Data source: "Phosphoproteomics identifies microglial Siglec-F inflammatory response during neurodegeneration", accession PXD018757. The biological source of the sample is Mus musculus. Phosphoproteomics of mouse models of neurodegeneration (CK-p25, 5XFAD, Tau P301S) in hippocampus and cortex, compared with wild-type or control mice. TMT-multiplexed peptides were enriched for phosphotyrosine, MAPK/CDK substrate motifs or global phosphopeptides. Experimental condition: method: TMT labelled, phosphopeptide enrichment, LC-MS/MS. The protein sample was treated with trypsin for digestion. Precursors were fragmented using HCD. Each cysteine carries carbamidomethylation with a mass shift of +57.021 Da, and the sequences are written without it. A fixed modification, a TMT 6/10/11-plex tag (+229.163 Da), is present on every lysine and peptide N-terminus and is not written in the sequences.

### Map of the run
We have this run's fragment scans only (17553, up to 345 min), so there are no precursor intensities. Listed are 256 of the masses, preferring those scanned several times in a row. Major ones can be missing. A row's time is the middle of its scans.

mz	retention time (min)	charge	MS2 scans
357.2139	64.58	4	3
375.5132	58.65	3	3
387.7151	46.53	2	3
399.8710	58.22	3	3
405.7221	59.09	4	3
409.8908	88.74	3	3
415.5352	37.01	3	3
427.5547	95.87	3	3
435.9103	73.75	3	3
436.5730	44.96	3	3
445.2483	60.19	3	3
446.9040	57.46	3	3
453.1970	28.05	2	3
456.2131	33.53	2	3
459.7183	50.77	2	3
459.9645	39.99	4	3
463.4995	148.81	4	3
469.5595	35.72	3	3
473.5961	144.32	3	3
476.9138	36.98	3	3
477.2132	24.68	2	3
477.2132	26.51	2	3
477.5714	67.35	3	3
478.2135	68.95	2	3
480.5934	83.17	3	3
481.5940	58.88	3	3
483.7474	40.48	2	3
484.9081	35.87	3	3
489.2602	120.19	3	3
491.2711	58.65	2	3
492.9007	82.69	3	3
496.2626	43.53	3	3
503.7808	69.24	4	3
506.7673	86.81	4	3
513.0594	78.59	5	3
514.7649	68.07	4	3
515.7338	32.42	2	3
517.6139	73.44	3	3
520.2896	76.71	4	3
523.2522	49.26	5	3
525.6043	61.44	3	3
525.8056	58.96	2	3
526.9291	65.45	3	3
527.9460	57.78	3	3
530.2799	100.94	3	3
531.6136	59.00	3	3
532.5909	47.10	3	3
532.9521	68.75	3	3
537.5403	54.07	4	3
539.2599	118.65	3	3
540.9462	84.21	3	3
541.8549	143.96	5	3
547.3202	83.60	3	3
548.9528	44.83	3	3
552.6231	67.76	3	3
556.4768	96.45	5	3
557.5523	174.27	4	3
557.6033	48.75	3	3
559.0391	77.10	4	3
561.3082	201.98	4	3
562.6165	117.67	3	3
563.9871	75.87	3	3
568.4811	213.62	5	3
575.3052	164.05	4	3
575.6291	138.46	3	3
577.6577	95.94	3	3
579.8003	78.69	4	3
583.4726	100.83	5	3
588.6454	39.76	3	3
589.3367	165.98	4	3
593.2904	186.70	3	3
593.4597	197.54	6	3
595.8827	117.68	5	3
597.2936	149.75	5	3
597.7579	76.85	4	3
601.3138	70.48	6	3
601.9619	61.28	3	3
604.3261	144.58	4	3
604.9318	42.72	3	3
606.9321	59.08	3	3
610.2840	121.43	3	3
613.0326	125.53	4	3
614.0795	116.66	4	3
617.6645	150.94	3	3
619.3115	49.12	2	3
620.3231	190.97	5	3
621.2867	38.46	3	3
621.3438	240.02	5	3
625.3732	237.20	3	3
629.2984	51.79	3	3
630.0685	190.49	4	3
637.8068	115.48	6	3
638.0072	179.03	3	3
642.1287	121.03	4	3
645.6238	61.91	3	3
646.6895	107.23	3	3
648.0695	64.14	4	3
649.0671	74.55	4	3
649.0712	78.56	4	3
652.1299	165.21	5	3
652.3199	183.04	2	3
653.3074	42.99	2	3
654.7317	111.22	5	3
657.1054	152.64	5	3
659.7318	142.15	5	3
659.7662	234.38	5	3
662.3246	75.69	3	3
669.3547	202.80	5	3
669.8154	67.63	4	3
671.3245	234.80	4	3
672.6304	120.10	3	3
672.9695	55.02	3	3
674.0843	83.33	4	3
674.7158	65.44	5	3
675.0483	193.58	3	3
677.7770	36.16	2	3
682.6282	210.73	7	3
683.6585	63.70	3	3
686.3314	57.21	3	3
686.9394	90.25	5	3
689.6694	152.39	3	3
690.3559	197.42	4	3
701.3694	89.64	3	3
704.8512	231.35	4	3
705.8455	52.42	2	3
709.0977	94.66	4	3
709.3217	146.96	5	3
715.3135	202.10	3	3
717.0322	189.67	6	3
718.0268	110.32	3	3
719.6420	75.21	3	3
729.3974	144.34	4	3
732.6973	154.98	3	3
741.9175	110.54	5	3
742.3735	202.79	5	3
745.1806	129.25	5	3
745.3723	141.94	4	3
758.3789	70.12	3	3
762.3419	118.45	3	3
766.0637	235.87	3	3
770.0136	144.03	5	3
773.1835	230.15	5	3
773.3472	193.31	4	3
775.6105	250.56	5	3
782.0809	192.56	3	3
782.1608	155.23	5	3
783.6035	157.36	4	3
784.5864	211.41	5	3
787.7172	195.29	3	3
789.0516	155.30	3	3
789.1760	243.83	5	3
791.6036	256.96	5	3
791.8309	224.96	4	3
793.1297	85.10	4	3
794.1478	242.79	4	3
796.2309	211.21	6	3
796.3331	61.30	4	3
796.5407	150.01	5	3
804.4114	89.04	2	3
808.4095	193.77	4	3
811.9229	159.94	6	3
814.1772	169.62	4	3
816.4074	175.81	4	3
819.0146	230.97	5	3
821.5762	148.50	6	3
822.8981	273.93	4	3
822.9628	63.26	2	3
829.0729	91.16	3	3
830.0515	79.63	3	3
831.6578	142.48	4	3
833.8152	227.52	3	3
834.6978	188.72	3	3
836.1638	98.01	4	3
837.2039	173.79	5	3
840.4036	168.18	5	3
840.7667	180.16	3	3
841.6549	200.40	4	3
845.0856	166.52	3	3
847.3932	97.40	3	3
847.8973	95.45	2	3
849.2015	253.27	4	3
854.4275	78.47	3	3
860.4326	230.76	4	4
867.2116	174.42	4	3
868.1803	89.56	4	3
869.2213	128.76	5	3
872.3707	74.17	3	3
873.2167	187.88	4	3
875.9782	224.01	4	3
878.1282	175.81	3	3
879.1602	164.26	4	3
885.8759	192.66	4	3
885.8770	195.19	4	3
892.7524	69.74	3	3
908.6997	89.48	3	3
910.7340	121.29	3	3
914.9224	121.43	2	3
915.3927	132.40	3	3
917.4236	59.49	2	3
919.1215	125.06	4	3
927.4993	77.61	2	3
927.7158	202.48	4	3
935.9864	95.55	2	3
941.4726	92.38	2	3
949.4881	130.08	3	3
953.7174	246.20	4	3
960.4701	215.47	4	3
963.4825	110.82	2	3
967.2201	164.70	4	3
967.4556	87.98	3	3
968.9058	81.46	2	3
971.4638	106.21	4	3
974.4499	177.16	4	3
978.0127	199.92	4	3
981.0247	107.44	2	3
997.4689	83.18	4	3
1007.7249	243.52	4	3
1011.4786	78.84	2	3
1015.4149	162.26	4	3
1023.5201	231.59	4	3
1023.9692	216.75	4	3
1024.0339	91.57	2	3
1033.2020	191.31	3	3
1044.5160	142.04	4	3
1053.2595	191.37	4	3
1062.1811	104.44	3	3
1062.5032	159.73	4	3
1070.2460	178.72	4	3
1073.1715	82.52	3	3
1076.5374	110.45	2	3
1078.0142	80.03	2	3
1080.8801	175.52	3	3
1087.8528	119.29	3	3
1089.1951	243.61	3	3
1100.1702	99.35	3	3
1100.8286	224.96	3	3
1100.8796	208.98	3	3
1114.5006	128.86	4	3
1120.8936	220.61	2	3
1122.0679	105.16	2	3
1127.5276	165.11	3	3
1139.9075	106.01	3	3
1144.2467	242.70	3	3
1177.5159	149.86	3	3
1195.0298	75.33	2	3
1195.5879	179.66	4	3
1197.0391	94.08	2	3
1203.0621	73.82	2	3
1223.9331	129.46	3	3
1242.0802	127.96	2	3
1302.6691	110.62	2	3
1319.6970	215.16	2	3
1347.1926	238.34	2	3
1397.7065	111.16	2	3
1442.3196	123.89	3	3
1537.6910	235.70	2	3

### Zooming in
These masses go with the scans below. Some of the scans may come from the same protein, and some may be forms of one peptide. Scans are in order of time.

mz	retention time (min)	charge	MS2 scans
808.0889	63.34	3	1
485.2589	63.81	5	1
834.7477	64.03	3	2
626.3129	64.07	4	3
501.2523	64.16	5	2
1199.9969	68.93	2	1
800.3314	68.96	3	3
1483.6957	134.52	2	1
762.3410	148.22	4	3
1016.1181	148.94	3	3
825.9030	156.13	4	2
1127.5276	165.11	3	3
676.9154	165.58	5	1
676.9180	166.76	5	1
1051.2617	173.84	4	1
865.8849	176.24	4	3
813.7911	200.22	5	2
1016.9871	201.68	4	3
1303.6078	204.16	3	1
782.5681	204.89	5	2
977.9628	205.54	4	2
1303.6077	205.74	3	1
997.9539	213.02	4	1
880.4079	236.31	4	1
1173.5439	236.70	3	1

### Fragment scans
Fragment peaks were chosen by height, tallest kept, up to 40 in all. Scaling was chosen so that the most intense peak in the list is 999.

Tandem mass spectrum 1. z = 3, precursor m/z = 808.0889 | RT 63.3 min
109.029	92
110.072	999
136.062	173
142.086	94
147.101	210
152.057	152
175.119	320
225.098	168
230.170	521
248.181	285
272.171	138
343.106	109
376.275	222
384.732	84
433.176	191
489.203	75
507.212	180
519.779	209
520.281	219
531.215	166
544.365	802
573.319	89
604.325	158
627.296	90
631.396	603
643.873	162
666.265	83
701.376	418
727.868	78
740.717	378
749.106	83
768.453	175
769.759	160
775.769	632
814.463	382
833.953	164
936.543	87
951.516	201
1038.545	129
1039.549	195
ID: SQQQLHSPALS[Phospho]PAHSPAK (0.90)
Assignments: 110.072 H immonium, 225.098 internal HS, 230.170 intact tag, 376.275 y1, 384.732 y5²⁺, 519.779 b7²⁺, 520.281 b7²⁺ isotope, 544.365 y3, 573.319 b3, 631.396 y4, 643.873 y11-H3PO4²⁺, 701.376 b4, 727.868 y12-NH3²⁺, 768.453 y5, 814.463 b5, 936.543 y7, 951.516 b6, 1038.545 b7

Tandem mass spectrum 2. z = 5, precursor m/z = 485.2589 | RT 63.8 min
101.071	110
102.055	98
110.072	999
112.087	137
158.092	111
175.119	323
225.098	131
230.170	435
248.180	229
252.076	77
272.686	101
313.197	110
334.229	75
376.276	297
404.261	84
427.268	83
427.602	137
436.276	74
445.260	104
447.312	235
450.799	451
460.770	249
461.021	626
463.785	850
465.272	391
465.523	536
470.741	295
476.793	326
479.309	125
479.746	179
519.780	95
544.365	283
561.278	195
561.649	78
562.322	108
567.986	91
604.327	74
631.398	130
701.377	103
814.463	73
The same neutral mass as scan 1, at another charge and at about the same time. Recurring here: that scan's b4, b5, b7²⁺, y1, y3 and y4.
ID: SQQQLHSPALS[Phospho]PAHSPAK (0.50); else SQQQLHS[Phospho]PALSPAHSPAK (0.35)
The fragments leave the site open.
Assignments (top candidate): 101.071 Q immonium, 110.072 H immonium, 230.170 intact tag, 272.686 y3²⁺, 376.276 y1, 445.260 b2, 447.312 y2, 519.780 b7²⁺, 544.365 y3, 561.278 internal PAHSPA, 631.398 y4, 701.377 b4, 814.463 b5

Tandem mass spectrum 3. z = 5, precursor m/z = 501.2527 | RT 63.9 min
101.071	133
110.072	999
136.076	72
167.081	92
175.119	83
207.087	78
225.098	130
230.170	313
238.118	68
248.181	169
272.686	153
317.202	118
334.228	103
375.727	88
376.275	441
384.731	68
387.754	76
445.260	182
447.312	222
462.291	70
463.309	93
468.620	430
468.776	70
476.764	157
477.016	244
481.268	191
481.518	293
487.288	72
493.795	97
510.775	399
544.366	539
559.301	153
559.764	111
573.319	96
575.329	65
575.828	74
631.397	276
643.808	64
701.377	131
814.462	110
Against scan 1, this peptide measures about 79.98 Da heavier. Recurring here: that scan's b3, b4, b5, y1, y3, y4 and y5²⁺. Moved by the same mass, divided by the ion's charge: scan 1's b7²⁺ to 559.764.
ID: SQQQLHS[Phospho]PALS[Phospho]PAHSPAK (0.99)
Assignments: 101.071 Q immonium, 110.072 H immonium, 207.087 internal HS-H2O, 225.098 internal HS, 230.170 intact tag, 272.686 y3²⁺, 317.202 b1, 375.727 y5-H2O²⁺, 376.275 y1, 384.731 y5²⁺, 445.260 b2, 447.312 y2, 468.776 y7²⁺, 510.775 b7-H3PO4²⁺, 544.366 y3, 559.301 b8-H3PO4²⁺, 559.764 b7²⁺, 573.319 b3, 631.397 y4, 643.808 b9²⁺, 701.377 b4, 814.462 b5

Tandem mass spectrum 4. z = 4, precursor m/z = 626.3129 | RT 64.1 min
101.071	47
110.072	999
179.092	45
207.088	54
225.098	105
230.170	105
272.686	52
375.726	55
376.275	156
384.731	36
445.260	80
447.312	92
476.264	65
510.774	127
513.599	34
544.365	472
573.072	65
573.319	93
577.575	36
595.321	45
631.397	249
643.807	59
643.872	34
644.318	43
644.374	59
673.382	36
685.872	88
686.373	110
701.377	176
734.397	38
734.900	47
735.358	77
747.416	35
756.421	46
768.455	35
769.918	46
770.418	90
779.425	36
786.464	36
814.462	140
Same neutral mass as scan 3, in a different charge state and at about the same time. The peaks in common include that scan's b5, b9²⁺, y1, y2, y3, y3²⁺, y4 and y5²⁺.
ID: SQQQLHS[Phospho]PALS[Phospho]PAHSPAK (0.99)
Assignments: 101.071 Q immonium, 110.072 H immonium, 207.088 internal HS-H2O, 225.098 internal HS, 230.170 intact tag, 272.686 y3²⁺, 375.726 y5-H2O²⁺, 376.275 y1, 384.731 y5²⁺, 445.260 b2, 447.312 y2, 476.264 b6²⁺, 510.774 b7-H3PO4²⁺, 544.365 y3, 573.319 b3, 631.397 y4, 643.807 b9²⁺, 643.872 y11-H3PO4²⁺, 673.382 a4, 701.377 b4, 768.455 y5, 786.464 a5, 814.462 b5

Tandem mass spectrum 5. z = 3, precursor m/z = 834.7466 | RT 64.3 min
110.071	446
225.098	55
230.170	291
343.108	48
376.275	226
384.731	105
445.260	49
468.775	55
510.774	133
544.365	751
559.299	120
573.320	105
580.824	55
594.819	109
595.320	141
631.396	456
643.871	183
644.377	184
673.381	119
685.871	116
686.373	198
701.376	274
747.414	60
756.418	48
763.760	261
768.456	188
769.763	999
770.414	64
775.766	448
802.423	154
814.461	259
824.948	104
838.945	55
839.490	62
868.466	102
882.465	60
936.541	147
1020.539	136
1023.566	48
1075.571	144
The same neutral mass as scan 4, in a different charge state and at about the same time. The peaks in common include that scan's b3, b4, b5, y1, y3, y4, y5 and y5²⁺.
ID: SQQQLHS[Phospho]PALS[Phospho]PAHSPAK (0.99)
Assignments: 110.071 H immonium, 225.098 internal HS, 230.170 intact tag, 376.275 y1, 384.731 y5²⁺, 445.260 b2, 468.775 y7²⁺, 510.774 b7-H3PO4²⁺, 544.365 y3, 559.299 b8-H3PO4²⁺, 573.320 b3, 594.819 b9-H3PO4²⁺, 595.320 b9-H3PO4²⁺ isotope, 631.396 y4, 643.871 y11-H3PO4²⁺, 644.377 y11-H3PO4²⁺ isotope, 673.381 a4, 701.376 b4, 768.456 y5, 814.461 b5, 839.490 y6, 936.541 y7, 1020.539 b7-H3PO4

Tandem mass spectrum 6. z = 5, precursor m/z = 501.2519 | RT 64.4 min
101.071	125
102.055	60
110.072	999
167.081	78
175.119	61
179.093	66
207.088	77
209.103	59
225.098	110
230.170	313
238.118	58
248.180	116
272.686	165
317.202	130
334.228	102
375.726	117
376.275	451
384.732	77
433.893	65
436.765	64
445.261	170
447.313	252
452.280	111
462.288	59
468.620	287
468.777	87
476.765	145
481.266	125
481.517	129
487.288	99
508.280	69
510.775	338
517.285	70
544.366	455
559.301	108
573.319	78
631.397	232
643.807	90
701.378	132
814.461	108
The same neutral mass as scan 4, at another charge and at about the same time. Shared peaks include scan 4's b5, b9²⁺, y1, y2, y3, y3²⁺, y4 and y5²⁺.
ID: SQQQLHS[Phospho]PALS[Phospho]PAHSPAK (0.99)
Assignments: 101.071 Q immonium, 110.072 H immonium, 207.088 internal HS-H2O, 209.103 internal AH, 225.098 internal HS, 230.170 intact tag, 272.686 y3²⁺, 317.202 b1, 375.726 y5-H2O²⁺, 376.275 y1, 384.732 y5²⁺, 445.261 b2, 447.313 y2, 468.777 y7²⁺, 510.775 b7-H3PO4²⁺, 544.366 y3, 559.301 b8-H3PO4²⁺, 573.319 b3, 631.397 y4, 643.807 b9²⁺, 701.378 b4, 814.461 b5

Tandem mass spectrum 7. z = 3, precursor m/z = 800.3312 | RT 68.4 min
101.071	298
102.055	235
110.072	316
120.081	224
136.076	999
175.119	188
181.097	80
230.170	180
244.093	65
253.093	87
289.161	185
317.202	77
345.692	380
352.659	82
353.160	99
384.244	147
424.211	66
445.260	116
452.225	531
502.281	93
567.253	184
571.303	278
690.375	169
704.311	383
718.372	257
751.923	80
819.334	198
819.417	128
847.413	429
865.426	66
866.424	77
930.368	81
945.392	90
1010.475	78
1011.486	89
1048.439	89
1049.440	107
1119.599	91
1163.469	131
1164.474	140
ID: SQGS[Phospho]FEYQDTQDHDYGGR (0.99)
Assignments: 101.071 Q immonium, 102.055 E immonium, 110.072 H immonium, 120.081 F immonium, 136.076 Y immonium, 175.119 y1, 230.170 intact tag, 244.093 internal QD, 253.093 internal DH, 289.161 y3, 317.202 b1, 352.659 y6²⁺, 445.260 b2, 452.225 y4, 502.281 b3, 567.253 y5, 571.303 b4-H3PO4, 704.311 y6, 718.372 b5-H3PO4, 819.334 y7, 847.413 b6-H3PO4, 930.368 y8-NH3, 945.392 b6, 1010.475 b7-H3PO4, 1011.486 b7-H3PO4 isotope, 1048.439 y9, 1049.440 y9 isotope, 1163.469 y10, 1164.474 y10 isotope

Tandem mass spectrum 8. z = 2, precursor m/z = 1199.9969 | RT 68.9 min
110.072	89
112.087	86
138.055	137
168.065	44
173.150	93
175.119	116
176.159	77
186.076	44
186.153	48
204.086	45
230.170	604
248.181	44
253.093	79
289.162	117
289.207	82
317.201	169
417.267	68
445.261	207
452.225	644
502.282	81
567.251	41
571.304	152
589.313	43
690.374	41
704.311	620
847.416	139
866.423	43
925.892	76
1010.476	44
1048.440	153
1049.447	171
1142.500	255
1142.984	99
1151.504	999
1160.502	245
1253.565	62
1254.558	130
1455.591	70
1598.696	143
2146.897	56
Same neutral mass as scan 7, in a different charge state and at about the same time. The peaks in common include scan 7's b2, b3, y1, y3, y4, y5, y6 and y9.
ID: SQGS[Phospho]FEYQDTQDHDYGGR (0.99)
Assignments: 110.072 H immonium, 112.087 R-NH3 immonium, 175.119 y1, 230.170 intact tag, 253.093 internal DH, 289.162 y3, 289.207 a1, 317.201 b1, 417.267 a2, 445.261 b2, 452.225 y4, 502.282 b3, 567.251 y5, 571.304 b4-H3PO4, 704.311 y6, 847.416 b6-H3PO4, 1010.476 b7-H3PO4, 1048.440 y9, 1049.447 y9 isotope, 1253.565 b9-H3PO4

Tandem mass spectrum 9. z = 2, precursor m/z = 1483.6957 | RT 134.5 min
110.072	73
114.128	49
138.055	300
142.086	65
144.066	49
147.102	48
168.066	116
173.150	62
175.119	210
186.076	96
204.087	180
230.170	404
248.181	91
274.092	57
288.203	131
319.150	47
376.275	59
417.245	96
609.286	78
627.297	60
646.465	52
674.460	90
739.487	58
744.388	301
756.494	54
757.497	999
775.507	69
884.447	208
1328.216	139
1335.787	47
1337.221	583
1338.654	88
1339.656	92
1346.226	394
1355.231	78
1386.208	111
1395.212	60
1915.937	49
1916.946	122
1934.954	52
ID: SKTPPS[Phospho]NLS[Phospho]PIEDAS[Phospho]PTEELR (0.75); else SKT[Phospho]PPSNLS[Phospho]PIEDAS[Phospho]PTEELR (0.05)
The fragments leave the site open.
Assignments (top candidate): 175.119 y1, 230.170 intact tag, 288.203 y2, 417.245 y3, 646.465 a2, 674.460 b2, 744.388 y6, 757.497 b3-H2O, 775.507 b3, 884.447 y8-H3PO4, 1338.654 y12-H3PO4, 1339.656 y12-H3PO4 isotope

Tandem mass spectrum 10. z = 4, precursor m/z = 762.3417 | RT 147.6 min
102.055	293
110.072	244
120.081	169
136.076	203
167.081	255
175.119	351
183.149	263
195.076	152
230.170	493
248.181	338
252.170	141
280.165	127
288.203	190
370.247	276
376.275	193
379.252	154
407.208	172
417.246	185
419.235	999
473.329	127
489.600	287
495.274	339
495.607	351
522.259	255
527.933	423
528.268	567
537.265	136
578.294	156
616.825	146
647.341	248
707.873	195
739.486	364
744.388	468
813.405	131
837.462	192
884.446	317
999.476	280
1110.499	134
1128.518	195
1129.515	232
ID: S[Phospho]KT[Phospho]PPSNLS[Phospho]PIEDAS[Phospho]PTEELR (0.90)
Assignments: 102.055 E immonium, 175.119 y1, 230.170 intact tag, 288.203 y2, 407.208 y7-H3PO4²⁺, 417.246 y3, 419.235 b3-H3PO4²⁺, 616.825 b7-H3PO4²⁺, 647.341 y5, 744.388 y6, 813.405 y7-H3PO4, 837.462 b3-H3PO4, 884.446 y8-H3PO4, 999.476 y9-H3PO4, 1128.518 y10-H3PO4, 1129.515 y10-H3PO4 isotope

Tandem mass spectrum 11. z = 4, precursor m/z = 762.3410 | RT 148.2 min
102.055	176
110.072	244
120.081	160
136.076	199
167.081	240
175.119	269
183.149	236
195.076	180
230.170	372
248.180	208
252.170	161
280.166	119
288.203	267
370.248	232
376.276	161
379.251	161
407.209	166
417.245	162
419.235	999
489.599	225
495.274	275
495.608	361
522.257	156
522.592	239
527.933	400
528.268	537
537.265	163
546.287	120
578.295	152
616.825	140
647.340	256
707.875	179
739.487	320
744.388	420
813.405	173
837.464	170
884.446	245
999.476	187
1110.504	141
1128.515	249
The same precursor as scan 10. Shared peaks include that scan's y1, y2, y3, y5 and y6.
ID: S[Phospho]KT[Phospho]PPSNLS[Phospho]PIEDAS[Phospho]PTEELR (0.90)
Assignments: 102.055 E immonium, 175.119 y1, 230.170 intact tag, 288.203 y2, 407.209 y7-H3PO4²⁺, 417.245 y3, 419.235 b3-H3PO4²⁺, 546.287 y4, 616.825 b7-H3PO4²⁺, 647.340 y5, 744.388 y6, 813.405 y7-H3PO4, 837.464 b3-H3PO4, 884.446 y8-H3PO4, 999.476 y9-H3PO4, 1128.515 y10-H3PO4

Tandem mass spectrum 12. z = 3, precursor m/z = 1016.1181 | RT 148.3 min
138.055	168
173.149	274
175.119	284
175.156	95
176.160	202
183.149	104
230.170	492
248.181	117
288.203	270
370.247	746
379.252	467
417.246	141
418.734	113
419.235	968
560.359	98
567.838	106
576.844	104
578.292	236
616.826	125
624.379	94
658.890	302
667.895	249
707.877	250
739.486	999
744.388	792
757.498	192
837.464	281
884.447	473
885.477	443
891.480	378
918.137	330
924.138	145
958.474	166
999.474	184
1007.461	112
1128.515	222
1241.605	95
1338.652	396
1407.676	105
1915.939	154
ID: S[Phospho]KT[Phospho]PPSNLS[Phospho]PIEDAS[Phospho]PTEELR (0.45); else S[Phospho]KTPPS[Phospho]NLS[Phospho]PIEDAS[Phospho]PTEELR (0.35); else SKT[Phospho]PPS[Phospho]NLS[Phospho]PIEDAS[Phospho]PTEELR (0.15)
The fragments leave the site open.
Assignments (top candidate): 175.119 y1, 230.170 intact tag, 288.203 y2, 417.246 y3, 419.235 b3-H3PO4²⁺, 616.826 b7-H3PO4²⁺, 744.388 y6, 837.464 b3-H3PO4, 884.447 y8-H3PO4, 999.474 y9-H3PO4, 1007.461 y18-H3PO4²⁺, 1128.515 y10-H3PO4, 1241.605 y11-H3PO4, 1338.652 y12-H3PO4

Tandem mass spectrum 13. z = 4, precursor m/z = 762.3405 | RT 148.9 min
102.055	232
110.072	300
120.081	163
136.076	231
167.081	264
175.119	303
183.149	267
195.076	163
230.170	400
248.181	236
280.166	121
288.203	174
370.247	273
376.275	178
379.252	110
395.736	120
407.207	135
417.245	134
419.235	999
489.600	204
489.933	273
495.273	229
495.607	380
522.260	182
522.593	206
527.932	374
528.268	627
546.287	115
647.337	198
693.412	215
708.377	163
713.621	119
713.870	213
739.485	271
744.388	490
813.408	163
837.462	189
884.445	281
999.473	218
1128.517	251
The same precursor as scan 11. Shared peaks include scan 11's y1, y2, y3, y4, y5 and y6.
ID: S[Phospho]KT[Phospho]PPSNLS[Phospho]PIEDAS[Phospho]PTEELR (0.75); else S[Phospho]KT[Phospho]PPS[Phospho]NLSPIEDAS[Phospho]PTEELR (0.15); else S[Phospho]KTPPS[Phospho]NLS[Phospho]PIEDAS[Phospho]PTEELR (0.10)
The fragments leave the site open.
Assignments (top candidate): 102.055 E immonium, 175.119 y1, 230.170 intact tag, 288.203 y2, 407.207 y7-H3PO4²⁺, 417.245 y3, 419.235 b3-H3PO4²⁺, 546.287 y4, 647.337 y5, 744.388 y6, 813.408 y7-H3PO4, 837.462 b3-H3PO4, 884.445 y8-H3PO4, 999.473 y9-H3PO4, 1128.517 y10-H3PO4

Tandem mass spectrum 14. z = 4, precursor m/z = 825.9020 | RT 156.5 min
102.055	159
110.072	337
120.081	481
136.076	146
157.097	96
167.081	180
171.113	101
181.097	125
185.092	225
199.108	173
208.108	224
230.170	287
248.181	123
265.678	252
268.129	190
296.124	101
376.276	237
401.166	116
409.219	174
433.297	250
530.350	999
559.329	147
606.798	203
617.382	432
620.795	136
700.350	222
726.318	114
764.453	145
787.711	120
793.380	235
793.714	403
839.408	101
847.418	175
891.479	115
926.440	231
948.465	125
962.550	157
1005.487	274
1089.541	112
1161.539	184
ID: GYSYFTGSS[Phospho]PPLSPSTPSESPTFSPGK (0.40); else GYSYFTGS[Phospho]SPPLSPSTPSESPTFSPGK (0.15); else GYSYFTGSSPPLS[Phospho]PSTPSESPTFSPGK (0.10); else GYSYFTGSSPPLSPSTPSES[Phospho]PTFSPGK (0.10)
The fragments leave the site open.
Assignments (top candidate): 102.055 E immonium, 120.081 F immonium, 136.076 Y immonium, 157.097 internal SP-CO, 167.081 internal SP-H2O, 171.113 internal TP-CO, 181.097 internal TP-H2O, 185.092 internal SP, 199.108 internal TP, 230.170 intact tag, 265.678 y3²⁺, 376.276 y1, 401.166 internal PSES, 433.297 y2, 530.350 y3, 617.382 y4, 700.350 b4, 764.453 y5, 847.418 b5, 948.465 b6, 962.550 y7, 1005.487 b7, 1161.539 b9-H3PO4

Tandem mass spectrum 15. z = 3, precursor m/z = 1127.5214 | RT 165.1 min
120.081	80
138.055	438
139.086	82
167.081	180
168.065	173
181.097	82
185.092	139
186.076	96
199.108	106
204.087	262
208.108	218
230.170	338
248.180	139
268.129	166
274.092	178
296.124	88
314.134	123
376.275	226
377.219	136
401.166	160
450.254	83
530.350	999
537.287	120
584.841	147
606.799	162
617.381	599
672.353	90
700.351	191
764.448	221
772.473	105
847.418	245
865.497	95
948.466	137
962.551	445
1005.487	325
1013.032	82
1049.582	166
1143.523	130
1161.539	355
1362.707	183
ID: GYSYFTGSS[Phospho]PPLS[Phospho]PSTPSESPTFSPGK (0.40); else GYSYFTGSS[Phospho]PPLSPST[Phospho]PSESPTFSPGK (0.20); else GYSYFTGS[Phospho]SPPLS[Phospho]PSTPSESPTFSPGK (0.10); else GYSYFTGSS[Phospho]PPLSPS[Phospho]TPSESPTFSPGK (0.10)
The fragments leave the site open.
Assignments (top candidate): 120.081 F immonium, 167.081 internal PS-H2O, 181.097 internal TP-H2O, 185.092 internal PS, 199.108 internal TP, 230.170 intact tag, 296.124 internal PSE-H2O, 314.134 internal PSE, 376.275 y1, 401.166 internal PSES, 450.254 b2, 530.350 y3, 537.287 b3, 617.381 y4, 672.353 a4, 700.351 b4, 764.448 y5, 847.418 b5, 865.497 y6, 948.466 b6, 962.551 y7, 1005.487 b7, 1049.582 y8, 1161.539 b9-H3PO4, 1362.707 y11

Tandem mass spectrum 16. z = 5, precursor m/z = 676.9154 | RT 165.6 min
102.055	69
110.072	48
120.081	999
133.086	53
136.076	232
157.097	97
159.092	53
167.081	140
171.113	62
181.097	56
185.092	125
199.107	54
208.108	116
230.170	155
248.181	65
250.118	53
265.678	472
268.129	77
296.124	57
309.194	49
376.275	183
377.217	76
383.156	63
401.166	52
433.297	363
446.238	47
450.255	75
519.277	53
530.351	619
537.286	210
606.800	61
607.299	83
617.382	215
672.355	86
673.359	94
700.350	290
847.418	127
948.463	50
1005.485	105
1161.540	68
ID: GYSYFTGSS[Phospho]PPLS[Phospho]PSTPSESPTFSPGK (0.15); else GYSYFTGSS[Phospho]PPLSPSTPSES[Phospho]PTFSPGK (0.15); else GYSYFTGSS[Phospho]PPLSPST[Phospho]PSESPTFSPGK (0.10); else GYSYFTGS[Phospho]SPPLS[Phospho]PSTPSESPTFSPGK (0.05)
The fragments leave the site open.
Assignments (top candidate): 102.055 E immonium, 120.081 F immonium, 136.076 Y immonium, 157.097 internal PS-CO, 167.081 internal PS-H2O, 171.113 internal TP-CO, 181.097 internal TP-H2O, 185.092 internal PS, 199.107 internal TP, 230.170 intact tag, 265.678 y3²⁺, 309.194 y4²⁺, 376.275 y1, 401.166 internal PSES, 433.297 y2, 450.255 b2, 519.277 b3-H2O, 530.351 y3, 537.286 b3, 617.382 y4, 672.355 a4, 700.350 b4, 847.418 b5, 948.463 b6, 1005.485 b7, 1161.540 b9-H3PO4

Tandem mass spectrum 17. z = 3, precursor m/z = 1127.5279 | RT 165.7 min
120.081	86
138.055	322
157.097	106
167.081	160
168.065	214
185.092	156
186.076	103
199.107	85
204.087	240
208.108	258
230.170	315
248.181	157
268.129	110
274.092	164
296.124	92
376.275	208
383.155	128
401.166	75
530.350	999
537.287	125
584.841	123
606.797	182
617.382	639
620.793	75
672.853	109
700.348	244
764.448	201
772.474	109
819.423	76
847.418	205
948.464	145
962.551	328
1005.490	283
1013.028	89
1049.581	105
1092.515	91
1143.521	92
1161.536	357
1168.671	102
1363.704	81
ID: GYSYFTGSS[Phospho]PPLSPSTPS[Phospho]ESPTFSPGK (0.35); else GYSYFTGSS[Phospho]PPLS[Phospho]PSTPSESPTFSPGK (0.15); else GYSYFTGSSPPLS[Phospho]PSTPS[Phospho]ESPTFSPGK (0.10); else GYSYFTGSS[Phospho]PPLSPST[Phospho]PSESPTFSPGK (0.10)
The fragments leave the site open.
Assignments (top candidate): 120.081 F immonium, 157.097 internal SP-CO, 167.081 internal SP-H2O, 185.092 internal SP, 199.107 internal TP, 230.170 intact tag, 376.275 y1, 530.350 y3, 537.287 b3, 617.382 y4, 672.853 y11-H3PO4²⁺, 700.348 b4, 764.448 y5, 819.423 a5, 847.418 b5, 948.464 b6, 962.551 y7, 1005.490 b7, 1049.581 y8, 1092.515 b8, 1161.536 b9-H3PO4

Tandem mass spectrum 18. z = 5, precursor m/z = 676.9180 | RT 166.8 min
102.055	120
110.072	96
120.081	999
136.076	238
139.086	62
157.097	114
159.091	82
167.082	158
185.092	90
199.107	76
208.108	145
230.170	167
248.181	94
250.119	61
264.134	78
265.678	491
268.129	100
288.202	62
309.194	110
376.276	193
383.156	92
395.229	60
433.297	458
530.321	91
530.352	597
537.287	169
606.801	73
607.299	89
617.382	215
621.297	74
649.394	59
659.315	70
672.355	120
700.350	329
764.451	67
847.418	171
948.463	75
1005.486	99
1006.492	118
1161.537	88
ID: GYSYFTGSS[Phospho]PPLS[Phospho]PSTPSESPTFSPGK (0.15); else GYSYFTGSS[Phospho]PPLSPSTPSES[Phospho]PTFSPGK (0.15); else GYSYFTGSS[Phospho]PPLSPST[Phospho]PSESPTFSPGK (0.10); else GYSYFTGS[Phospho]SPPLS[Phospho]PSTPSESPTFSPGK (0.05)
The fragments leave the site open.
Assignments (top candidate): 102.055 E immonium, 120.081 F immonium, 136.076 Y immonium, 157.097 internal PS-CO, 167.082 internal PS-H2O, 185.092 internal PS, 199.107 internal TP, 230.170 intact tag, 265.678 y3²⁺, 309.194 y4²⁺, 376.276 y1, 433.297 y2, 530.352 y3, 537.287 b3, 617.382 y4, 672.355 a4, 700.350 b4, 764.451 y5, 847.418 b5, 948.463 b6, 1005.486 b7, 1006.492 b7 isotope, 1161.537 b9-H3PO4

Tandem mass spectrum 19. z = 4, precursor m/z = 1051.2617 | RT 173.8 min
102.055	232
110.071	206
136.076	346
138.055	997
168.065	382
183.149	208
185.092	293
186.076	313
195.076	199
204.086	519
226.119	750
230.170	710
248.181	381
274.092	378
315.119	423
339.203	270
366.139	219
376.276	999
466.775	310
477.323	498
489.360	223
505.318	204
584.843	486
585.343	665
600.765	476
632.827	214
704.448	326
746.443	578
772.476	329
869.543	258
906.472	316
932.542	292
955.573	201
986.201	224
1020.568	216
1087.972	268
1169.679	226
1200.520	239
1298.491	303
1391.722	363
ID: S[Phospho]PSVS[Phospho]PDRGSTPTSPYSVPQIAPLPSSTLCPICK (0.10); else SPSVS[Phospho]PDRGSTPTS[Phospho]PYSVPQIAPLPSSTLCPICK (0.10); else SPSVS[Phospho]PDRGST[Phospho]PTSPYSVPQIAPLPSSTLCPICK (0.05); else SPS[Phospho]VS[Phospho]PDRGSTPTSPYSVPQIAPLPSSTLCPICK (0.05)
The fragments leave the site open.
Assignments (top candidate): 136.076 Y immonium, 230.170 intact tag, 339.203 internal PQI, 376.276 y1, 746.443 y4, 906.472 y5, 1087.972 b18-NH3²⁺, 1200.520 b20-NH3²⁺, 1391.722 y10

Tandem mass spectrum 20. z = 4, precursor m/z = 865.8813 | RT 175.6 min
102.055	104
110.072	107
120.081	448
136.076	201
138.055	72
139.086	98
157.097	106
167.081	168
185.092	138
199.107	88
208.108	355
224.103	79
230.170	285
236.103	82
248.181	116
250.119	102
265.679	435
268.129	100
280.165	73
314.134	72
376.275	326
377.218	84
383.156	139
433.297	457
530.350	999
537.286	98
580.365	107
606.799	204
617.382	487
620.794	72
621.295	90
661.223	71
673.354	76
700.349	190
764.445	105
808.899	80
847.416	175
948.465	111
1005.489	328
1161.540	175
ID: GYSYFTGSS[Phospho]PPLS[Phospho]PSTPSES[Phospho]PTFSPGK (0.30); else GYSYFTGSS[Phospho]PPLSPST[Phospho]PSES[Phospho]PTFSPGK (0.15); else GYSYFTGSS[Phospho]PPLSPSTPSES[Phospho]PT[Phospho]FSPGK (0.10); else GYSYFTGSS[Phospho]PPLSPSTPS[Phospho]ES[Phospho]PTFSPGK (0.05)
The fragments leave the site open.
Assignments (top candidate): 102.055 E immonium, 120.081 F immonium, 136.076 Y immonium, 157.097 internal PS-CO, 167.081 internal PS-H2O, 185.092 internal PS, 199.107 internal TP, 230.170 intact tag, 265.679 y3²⁺, 314.134 internal PSE, 376.275 y1, 433.297 y2, 530.350 y3, 537.286 b3, 617.382 y4, 620.794 y9-H2O²⁺, 621.295 y9-H2O²⁺ isotope, 700.349 b4, 764.445 y5, 847.416 b5, 948.465 b6, 1005.489 b7, 1161.540 b9-H3PO4

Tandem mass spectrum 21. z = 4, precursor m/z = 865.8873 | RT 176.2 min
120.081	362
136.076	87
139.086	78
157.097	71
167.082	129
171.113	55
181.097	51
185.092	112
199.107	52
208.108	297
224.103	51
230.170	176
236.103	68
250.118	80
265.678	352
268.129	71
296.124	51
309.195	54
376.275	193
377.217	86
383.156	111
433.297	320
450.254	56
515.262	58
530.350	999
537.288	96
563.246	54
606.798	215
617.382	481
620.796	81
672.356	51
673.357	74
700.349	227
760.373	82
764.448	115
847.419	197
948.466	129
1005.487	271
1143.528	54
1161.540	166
ID: GYSYFTGSS[Phospho]PPLS[Phospho]PSTPSES[Phospho]PTFSPGK (0.35); else GYSYFTGSS[Phospho]PPLS[Phospho]PST[Phospho]PSESPTFSPGK (0.20); else GYSYFTGSS[Phospho]PPLSPSTPS[Phospho]ES[Phospho]PTFSPGK (0.10); else GYSYFTGSS[Phospho]PPLS[Phospho]PS[Phospho]TPSESPTFSPGK (0.10)
The fragments leave the site open.
Assignments (top candidate): 120.081 F immonium, 136.076 Y immonium, 157.097 internal PS-CO, 167.082 internal PS-H2O, 171.113 internal TP-CO, 181.097 internal TP-H2O, 185.092 internal PS, 199.107 internal TP, 230.170 intact tag, 265.678 y3²⁺, 309.195 y4²⁺, 376.275 y1, 433.297 y2, 450.254 b2, 530.350 y3, 537.288 b3, 617.382 y4, 620.796 y9-H2O²⁺, 672.356 a4, 700.349 b4, 764.448 y5, 847.419 b5, 948.466 b6, 1005.487 b7, 1161.540 b9-H3PO4

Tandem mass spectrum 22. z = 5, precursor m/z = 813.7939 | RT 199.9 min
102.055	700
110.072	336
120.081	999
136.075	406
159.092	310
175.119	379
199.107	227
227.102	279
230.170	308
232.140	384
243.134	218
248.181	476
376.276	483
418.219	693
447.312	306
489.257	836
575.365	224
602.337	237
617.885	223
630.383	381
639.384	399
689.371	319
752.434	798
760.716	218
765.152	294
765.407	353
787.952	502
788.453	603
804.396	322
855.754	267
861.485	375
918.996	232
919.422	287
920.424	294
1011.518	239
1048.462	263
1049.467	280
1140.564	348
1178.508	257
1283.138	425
ID: RRPHSLSITPEAFDS[Phospho]DEELGDILEEDDSLAWGR (0.90)
Assignments: 102.055 E immonium, 110.072 H immonium, 120.081 F immonium, 159.092 W immonium, 175.119 y1, 199.107 internal TP, 227.102 internal PE, 230.170 intact tag, 232.140 y2, 243.134 internal EL, 418.219 y3, 489.257 y4, 602.337 y5, 630.383 b9-H2O²⁺, 639.384 b9²⁺, 689.371 y6, 752.434 b11²⁺, 787.952 b12²⁺, 788.453 b12²⁺ isotope, 804.396 y7, 861.485 b13²⁺, 918.996 b14²⁺, 919.422 y8, 920.424 y8 isotope, 1048.462 y9, 1049.467 y9 isotope

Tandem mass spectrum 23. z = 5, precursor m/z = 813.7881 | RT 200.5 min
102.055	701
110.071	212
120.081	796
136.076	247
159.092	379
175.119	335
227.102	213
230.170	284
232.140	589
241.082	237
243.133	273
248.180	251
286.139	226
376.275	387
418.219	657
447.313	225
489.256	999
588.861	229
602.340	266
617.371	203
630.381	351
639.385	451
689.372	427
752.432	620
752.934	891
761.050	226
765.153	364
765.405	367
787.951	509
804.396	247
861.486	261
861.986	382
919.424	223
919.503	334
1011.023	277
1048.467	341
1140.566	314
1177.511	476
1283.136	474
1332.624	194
The same precursor as scan 22. The peaks in common include that scan's y2, y3, y4, y5, y6, y7, y8 and y9.
ID: RRPHSLSITPEAFDS[Phospho]DEELGDILEEDDSLAWGR (0.99)
Assignments: 102.055 E immonium, 110.071 H immonium, 120.081 F immonium, 159.092 W immonium, 175.119 y1, 227.102 internal PE, 230.170 intact tag, 232.140 y2, 243.133 internal EL, 286.139 internal LGD, 418.219 y3, 489.256 y4, 588.861 b8²⁺, 602.340 y5, 630.381 b9-H2O²⁺, 639.385 b9²⁺, 689.372 y6, 752.432 b11²⁺, 752.934 b11²⁺ isotope, 787.951 b12²⁺, 804.396 y7, 861.486 b13²⁺, 861.986 b13²⁺ isotope, 919.424 y8, 1011.023 b16-H3PO4²⁺, 1048.467 y9, 1177.511 y10

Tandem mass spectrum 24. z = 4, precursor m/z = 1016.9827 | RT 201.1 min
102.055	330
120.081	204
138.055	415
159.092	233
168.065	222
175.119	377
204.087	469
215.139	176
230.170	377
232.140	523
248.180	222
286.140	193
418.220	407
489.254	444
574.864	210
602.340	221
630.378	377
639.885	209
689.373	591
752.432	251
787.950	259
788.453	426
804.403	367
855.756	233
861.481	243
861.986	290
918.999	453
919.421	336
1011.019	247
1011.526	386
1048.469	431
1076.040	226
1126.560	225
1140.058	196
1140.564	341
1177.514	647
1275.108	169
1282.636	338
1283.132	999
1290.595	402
Same neutral mass as scan 23, in a different charge state. The peaks in common include that scan's y3, y4, y5, y6, y7, y8, y9 and y10.
ID: RRPHSLSITPEAFDS[Phospho]DEELGDILEEDDSLAWGR (0.95)
Assignments: 102.055 E immonium, 120.081 F immonium, 159.092 W immonium, 175.119 y1, 215.139 internal IT, 230.170 intact tag, 232.140 y2, 286.140 internal LGD, 418.220 y3, 489.254 y4, 602.340 y5, 630.378 b9-H2O²⁺, 689.373 y6, 752.432 b11²⁺, 787.950 b12²⁺, 788.453 b12²⁺ isotope, 804.403 y7, 861.481 b13²⁺, 861.986 b13²⁺ isotope, 918.999 b14²⁺, 919.421 y8, 1011.019 b16-H3PO4²⁺, 1011.526 b16-H3PO4²⁺ isotope, 1048.469 y9, 1140.058 b18-H3PO4²⁺, 1140.564 b18-H3PO4²⁺ isotope, 1177.514 y10, 1282.636 b21-H3PO4²⁺, 1283.132 b21-H3PO4²⁺ isotope, 1290.595 y11

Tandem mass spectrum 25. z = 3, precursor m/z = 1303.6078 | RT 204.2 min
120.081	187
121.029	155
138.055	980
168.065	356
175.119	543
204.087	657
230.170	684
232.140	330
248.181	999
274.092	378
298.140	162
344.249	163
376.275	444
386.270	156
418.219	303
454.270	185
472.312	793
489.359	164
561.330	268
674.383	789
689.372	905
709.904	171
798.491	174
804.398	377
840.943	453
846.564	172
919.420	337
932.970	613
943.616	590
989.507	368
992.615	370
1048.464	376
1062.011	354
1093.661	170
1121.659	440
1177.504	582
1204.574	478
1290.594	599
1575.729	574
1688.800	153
Relative to scan 24, the neutral mass is about 156.10 Da lighter. Shared peaks include that scan's y2, y3, y6, y7, y8, y9, y10 and y11. Shifted by that mass, divided by the ion's charge: scan 24's b11²⁺ to 674.383 (b10²⁺ here), b12²⁺ to 709.904 (b11²⁺ here), b14²⁺ to 840.943 (b13²⁺ here).
ID: RPHSLSITPEAFDS[Phospho]DEELGDILEEDDSLAWGR (0.99)
Assignments: 120.081 F immonium, 175.119 y1, 230.170 intact tag, 232.140 y2, 298.140 internal PEA, 386.270 b1, 418.219 y3, 454.270 b6²⁺, 561.330 b8²⁺, 674.383 b10²⁺, 689.372 y6, 709.904 b11²⁺, 804.398 y7, 840.943 b13²⁺, 919.420 y8, 932.970 b15-H3PO4²⁺, 1048.464 y9, 1062.011 b17-H3PO4²⁺, 1093.661 a8, 1121.659 b8, 1177.504 y10, 1204.574 b20-H3PO4²⁺, 1290.594 y11, 1575.729 y14, 1688.800 y15

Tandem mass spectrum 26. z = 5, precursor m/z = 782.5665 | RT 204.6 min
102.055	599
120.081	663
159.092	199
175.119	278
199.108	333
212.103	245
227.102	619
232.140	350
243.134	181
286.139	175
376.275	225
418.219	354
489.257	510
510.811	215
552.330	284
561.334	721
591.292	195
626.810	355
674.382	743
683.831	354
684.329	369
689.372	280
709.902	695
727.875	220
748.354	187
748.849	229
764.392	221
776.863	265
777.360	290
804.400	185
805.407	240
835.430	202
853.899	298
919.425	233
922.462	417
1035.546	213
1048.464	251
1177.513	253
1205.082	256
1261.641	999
Same neutral mass as scan 25, in a different charge state and at about the same time. Recurring here: scan 25's y1, y2, y3, y6, y7, y8, y9 and y10.
ID: RPHSLSITPEAFDS[Phospho]DEELGDILEEDDSLAWGR (0.90)
Assignments: 102.055 E immonium, 120.081 F immonium, 159.092 W immonium, 175.119 y1, 199.108 internal TP, 227.102 internal PE, 232.140 y2, 243.134 internal EL, 286.139 internal LGD, 418.219 y3, 489.257 y4, 510.811 b7²⁺, 552.330 b8-H2O²⁺, 561.334 b8²⁺, 674.382 b10²⁺, 689.372 y6, 709.902 b11²⁺, 804.400 y7, 919.425 y8, 1048.464 y9, 1177.513 y10

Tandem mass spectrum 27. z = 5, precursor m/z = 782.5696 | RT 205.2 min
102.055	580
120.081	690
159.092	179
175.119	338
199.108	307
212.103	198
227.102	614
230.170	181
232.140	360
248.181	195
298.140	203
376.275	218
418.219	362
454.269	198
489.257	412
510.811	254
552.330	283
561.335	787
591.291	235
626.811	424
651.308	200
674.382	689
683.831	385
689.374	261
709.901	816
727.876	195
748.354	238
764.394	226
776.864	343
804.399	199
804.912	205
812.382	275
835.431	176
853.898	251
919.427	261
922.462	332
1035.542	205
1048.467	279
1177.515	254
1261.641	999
Same neutral mass as scan 25, in a different charge state. Recurring here: that scan's y1, y2, y3, y6, y7, y8, y9 and y10.
ID: RPHSLSITPEAFDS[Phospho]DEELGDILEEDDSLAWGR (0.90)
Assignments: 102.055 E immonium, 120.081 F immonium, 159.092 W immonium, 175.119 y1, 199.108 internal TP, 227.102 internal PE, 230.170 intact tag, 232.140 y2, 298.140 internal PEA, 418.219 y3, 454.269 b6²⁺, 489.257 y4, 510.811 b7²⁺, 552.330 b8-H2O²⁺, 561.335 b8²⁺, 674.382 b10²⁺, 689.374 y6, 709.901 b11²⁺, 804.399 y7, 919.427 y8, 1048.467 y9, 1177.515 y10

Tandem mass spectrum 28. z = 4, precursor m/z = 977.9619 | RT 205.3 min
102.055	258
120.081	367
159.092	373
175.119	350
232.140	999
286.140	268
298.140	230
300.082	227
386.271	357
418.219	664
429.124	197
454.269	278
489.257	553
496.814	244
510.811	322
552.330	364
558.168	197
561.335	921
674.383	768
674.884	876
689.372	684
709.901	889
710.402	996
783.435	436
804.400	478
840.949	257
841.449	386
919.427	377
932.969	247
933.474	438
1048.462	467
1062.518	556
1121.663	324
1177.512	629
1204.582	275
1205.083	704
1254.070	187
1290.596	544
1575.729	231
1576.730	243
Same neutral mass as scan 27, at another charge and at about the same time. Shared peaks include scan 27's y2, y3, y4, y6, y7, y8, y9 and y10.
ID: RPHSLSITPEAFDS[Phospho]DEELGDILEEDDSLAWGR (0.99)
Assignments: 102.055 E immonium, 120.081 F immonium, 159.092 W immonium, 175.119 y1, 232.140 y2, 286.140 internal LGD, 298.140 internal PEA, 386.271 b1, 418.219 y3, 454.269 b6²⁺, 489.257 y4, 510.811 b7²⁺, 552.330 b8-H2O²⁺, 561.335 b8²⁺, 674.383 b10²⁺, 674.884 b10²⁺ isotope, 689.372 y6, 709.901 b11²⁺, 710.402 b11²⁺ isotope, 783.435 b12²⁺, 804.400 y7, 840.949 b13²⁺, 841.449 b13²⁺ isotope, 919.427 y8, 932.969 b15-H3PO4²⁺, 933.474 b15-H3PO4²⁺ isotope, 1048.462 y9, 1121.663 b8, 1177.512 y10, 1204.582 b20-H3PO4²⁺, 1205.083 b20-H3PO4²⁺ isotope, 1290.596 y11, 1575.729 y14, 1576.730 y14 isotope

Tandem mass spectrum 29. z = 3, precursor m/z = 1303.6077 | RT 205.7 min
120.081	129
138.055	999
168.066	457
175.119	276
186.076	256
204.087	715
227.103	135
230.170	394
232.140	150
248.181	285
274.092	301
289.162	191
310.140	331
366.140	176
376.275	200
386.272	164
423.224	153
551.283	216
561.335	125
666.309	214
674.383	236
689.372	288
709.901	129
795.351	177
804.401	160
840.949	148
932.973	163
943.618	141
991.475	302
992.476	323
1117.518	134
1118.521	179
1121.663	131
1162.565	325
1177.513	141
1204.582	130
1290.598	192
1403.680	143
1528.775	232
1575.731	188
The same precursor as scan 25, but 2 min later. The peaks in common include that scan's b13²⁺, y1, y2, y6, y7, y10, y11 and y14.
ID: RPHSLSITPEAFDS[Phospho]DEELGDILEEDDSLAWGR (0.90)
Assignments: 120.081 F immonium, 175.119 y1, 230.170 intact tag, 232.140 y2, 386.272 b1, 561.335 b8²⁺, 674.383 b10²⁺, 689.372 y6, 709.901 b11²⁺, 804.401 y7, 840.949 b13²⁺, 932.973 b15-H3PO4²⁺, 1121.663 b8, 1177.513 y10, 1204.582 b20-H3PO4²⁺, 1290.598 y11, 1403.680 y12, 1575.731 y14

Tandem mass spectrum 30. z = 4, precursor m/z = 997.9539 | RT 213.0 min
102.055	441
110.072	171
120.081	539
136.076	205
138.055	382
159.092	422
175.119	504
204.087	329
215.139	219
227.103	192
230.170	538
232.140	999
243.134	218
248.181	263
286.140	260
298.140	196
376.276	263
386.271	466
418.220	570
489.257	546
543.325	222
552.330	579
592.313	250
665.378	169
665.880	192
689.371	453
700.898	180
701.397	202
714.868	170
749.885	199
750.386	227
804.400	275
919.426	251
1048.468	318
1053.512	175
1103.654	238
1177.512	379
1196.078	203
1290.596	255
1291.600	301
Against scan 28, the neutral mass is about 79.97 Da heavier. Recurring here: that scan's y3, y4, y6, y7, y8, y9, y10 and y11. Shifted by that mass, divided by the ion's charge: scan 28's b11²⁺ to 749.885.
ID: RPHSLSIT[Phospho]PEAFDS[Phospho]DEELGDILEEDDSLAWGR (0.50); else RPHS[Phospho]LSITPEAFDS[Phospho]DEELGDILEEDDSLAWGR (0.25); else RPHSLS[Phospho]ITPEAFDS[Phospho]DEELGDILEEDDSLAWGR (0.15)
The fragments leave the site open.
Assignments (top candidate): 102.055 E immonium, 110.072 H immonium, 120.081 F immonium, 159.092 W immonium, 175.119 y1, 215.139 internal EL-CO, 227.103 internal PE, 230.170 intact tag, 232.140 y2, 243.134 internal EL, 286.140 internal LGD, 298.140 internal PEA, 386.271 b1, 418.220 y3, 489.257 y4, 552.330 b8-H3PO4²⁺, 592.313 b8-H2O²⁺, 665.378 b10-H3PO4²⁺, 665.880 b10-H3PO4²⁺ isotope, 689.371 y6, 700.898 b11-H3PO4²⁺, 701.397 b11-H3PO4²⁺ isotope, 749.885 b11²⁺, 750.386 b11²⁺ isotope, 804.400 y7, 919.426 y8, 1048.468 y9, 1103.654 b8-H3PO4, 1177.512 y10, 1290.596 y11, 1291.600 y11 isotope

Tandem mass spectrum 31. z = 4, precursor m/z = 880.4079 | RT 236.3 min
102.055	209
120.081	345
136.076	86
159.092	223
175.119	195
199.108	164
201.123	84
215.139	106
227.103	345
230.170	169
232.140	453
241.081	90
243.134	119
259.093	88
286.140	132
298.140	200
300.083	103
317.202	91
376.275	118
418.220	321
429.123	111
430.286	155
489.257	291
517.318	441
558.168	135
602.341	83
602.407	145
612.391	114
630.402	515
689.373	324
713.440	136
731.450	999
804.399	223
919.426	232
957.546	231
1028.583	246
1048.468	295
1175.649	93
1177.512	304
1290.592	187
Against scan 26, the neutral mass is about 390.19 Da lighter. The peaks in common include that scan's y2, y3, y4, y6, y7, y8, y9 and y10.
ID: SLSITPEAFDS[Phospho]DEELGDILEEDDSLAWGR (0.99)
Assignments: 102.055 E immonium, 120.081 F immonium, 159.092 W immonium, 175.119 y1, 199.108 internal TP, 201.123 internal LS, 215.139 internal IT, 227.103 internal PE, 230.170 intact tag, 232.140 y2, 241.081 internal EE-H2O, 243.134 internal EL, 259.093 internal EE, 286.140 internal LGD, 298.140 internal PEA, 317.202 b1, 418.220 y3, 430.286 b2, 489.257 y4, 517.318 b3, 602.341 y5, 602.407 a4, 612.391 b4-H2O, 630.402 b4, 689.373 y6, 713.440 b5-H2O, 731.450 b5, 804.399 y7, 919.426 y8, 957.546 b7, 1028.583 b8, 1048.468 y9, 1175.649 b9, 1177.512 y10, 1290.592 y11

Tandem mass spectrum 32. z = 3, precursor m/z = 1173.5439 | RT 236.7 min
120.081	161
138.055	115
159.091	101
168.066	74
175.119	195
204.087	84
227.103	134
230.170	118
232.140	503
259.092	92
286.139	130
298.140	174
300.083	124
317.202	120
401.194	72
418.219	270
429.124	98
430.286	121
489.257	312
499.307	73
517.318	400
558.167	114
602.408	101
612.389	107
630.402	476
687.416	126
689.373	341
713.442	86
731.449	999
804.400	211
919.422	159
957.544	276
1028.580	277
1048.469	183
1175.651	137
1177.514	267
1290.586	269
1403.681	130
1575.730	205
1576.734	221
The same neutral mass as scan 31, at another charge and at about the same time. Recurring here: that scan's y3, y4, y6, y7, y8, y9, y10 and y11.
ID: SLSITPEAFDS[Phospho]DEELGDILEEDDSLAWGR (0.99)
Assignments: 120.081 F immonium, 159.091 W immonium, 175.119 y1, 227.103 internal PE, 230.170 intact tag, 232.140 y2, 259.092 internal EE, 286.139 internal LGD, 298.140 internal PEA, 317.202 b1, 401.194 y3-NH3, 418.219 y3, 430.286 b2, 489.257 y4, 499.307 b3-H2O, 517.318 b3, 602.408 a4, 612.389 b4-H2O, 630.402 b4, 689.373 y6, 713.442 b5-H2O, 731.449 b5, 804.400 y7, 919.422 y8, 957.544 b7, 1028.580 b8, 1048.469 y9, 1175.651 b9, 1177.514 y10, 1290.586 y11, 1403.681 y12, 1575.730 y14, 1576.734 y14 isotope

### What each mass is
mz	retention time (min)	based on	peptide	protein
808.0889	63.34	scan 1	SQQQLHSPALS[Phospho]PAHSPAK	Bsn
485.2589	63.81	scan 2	SQQQLHSPALS[Phospho]PAHSPAK (site uncertain)	Bsn
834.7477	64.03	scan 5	SQQQLHS[Phospho]PALS[Phospho]PAHSPAK	Bsn
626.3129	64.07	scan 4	SQQQLHS[Phospho]PALS[Phospho]PAHSPAK	Bsn
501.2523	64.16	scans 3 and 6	SQQQLHS[Phospho]PALS[Phospho]PAHSPAK	Bsn
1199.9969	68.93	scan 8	SQGS[Phospho]FEYQDTQDHDYGGR	Bsn
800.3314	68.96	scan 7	SQGS[Phospho]FEYQDTQDHDYGGR	Bsn
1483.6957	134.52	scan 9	SKTPPS[Phospho]NLS[Phospho]PIEDAS[Phospho]PTEELR (uncertain)	Bsn, if the peptide is right
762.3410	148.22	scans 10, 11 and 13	S[Phospho]KT[Phospho]PPSNLS[Phospho]PIEDAS[Phospho]PTEELR	Bsn
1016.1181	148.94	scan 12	S[Phospho]KT[Phospho]PPSNLS[Phospho]PIEDAS[Phospho]PTEELR (site uncertain)	Bsn
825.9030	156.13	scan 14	GYSYFTGSS[Phospho]PPLSPSTPSESPTFSPGK (only a guess)	Bsn, if the peptide is right
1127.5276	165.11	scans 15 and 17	GYSYFTGSS[Phospho]PPLS[Phospho]PSTPSESPTFSPGK (only a guess)	Bsn, if the peptide is right
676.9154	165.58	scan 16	GYSYFTGSS[Phospho]PPLS[Phospho]PSTPSESPTFSPGK (only a guess)	Bsn, if the peptide is right
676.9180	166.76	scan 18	GYSYFTGSS[Phospho]PPLS[Phospho]PSTPSESPTFSPGK (only a guess)	Bsn, if the peptide is right
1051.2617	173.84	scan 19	S[Phospho]PSVS[Phospho]PDRGSTPTSPYSVPQIAPLPSSTLCPICK (only a guess)	Bsn, if the peptide is right
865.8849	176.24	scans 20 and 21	GYSYFTGSS[Phospho]PPLS[Phospho]PSTPSES[Phospho]PTFSPGK (only a guess)	Bsn, if the peptide is right
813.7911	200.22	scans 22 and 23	RRPHSLSITPEAFDS[Phospho]DEELGDILEEDDSLAWGR	Bsn
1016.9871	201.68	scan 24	RRPHSLSITPEAFDS[Phospho]DEELGDILEEDDSLAWGR	Bsn
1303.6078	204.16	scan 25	RPHSLSITPEAFDS[Phospho]DEELGDILEEDDSLAWGR	Bsn
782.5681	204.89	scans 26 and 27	RPHSLSITPEAFDS[Phospho]DEELGDILEEDDSLAWGR	Bsn
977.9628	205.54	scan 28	RPHSLSITPEAFDS[Phospho]DEELGDILEEDDSLAWGR	Bsn
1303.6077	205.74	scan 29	RPHSLSITPEAFDS[Phospho]DEELGDILEEDDSLAWGR	Bsn
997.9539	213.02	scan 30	RPHSLSIT[Phospho]PEAFDS[Phospho]DEELGDILEEDDSLAWGR (site uncertain)	Bsn
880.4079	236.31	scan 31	SLSITPEAFDS[Phospho]DEELGDILEEDDSLAWGR	Bsn
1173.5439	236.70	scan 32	SLSITPEAFDS[Phospho]DEELGDILEEDDSLAWGR	Bsn

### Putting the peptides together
- Scans 1, 2, 3, 4, 5, 6, 7, 8, 10, 11, 12, 13, 22, 23, 24, 25, 26, 27, 28, 29, 30, 31 and 32: 6 peptides of Protein bassoon (Bsn, O88737). These scans cover residues 235-252, 775-807, 1100-1120 and 1233-1250 of its 3942 residues. Scans 9, 14, 15, 16, 17, 18, 19, 20 and 21 may belong here too.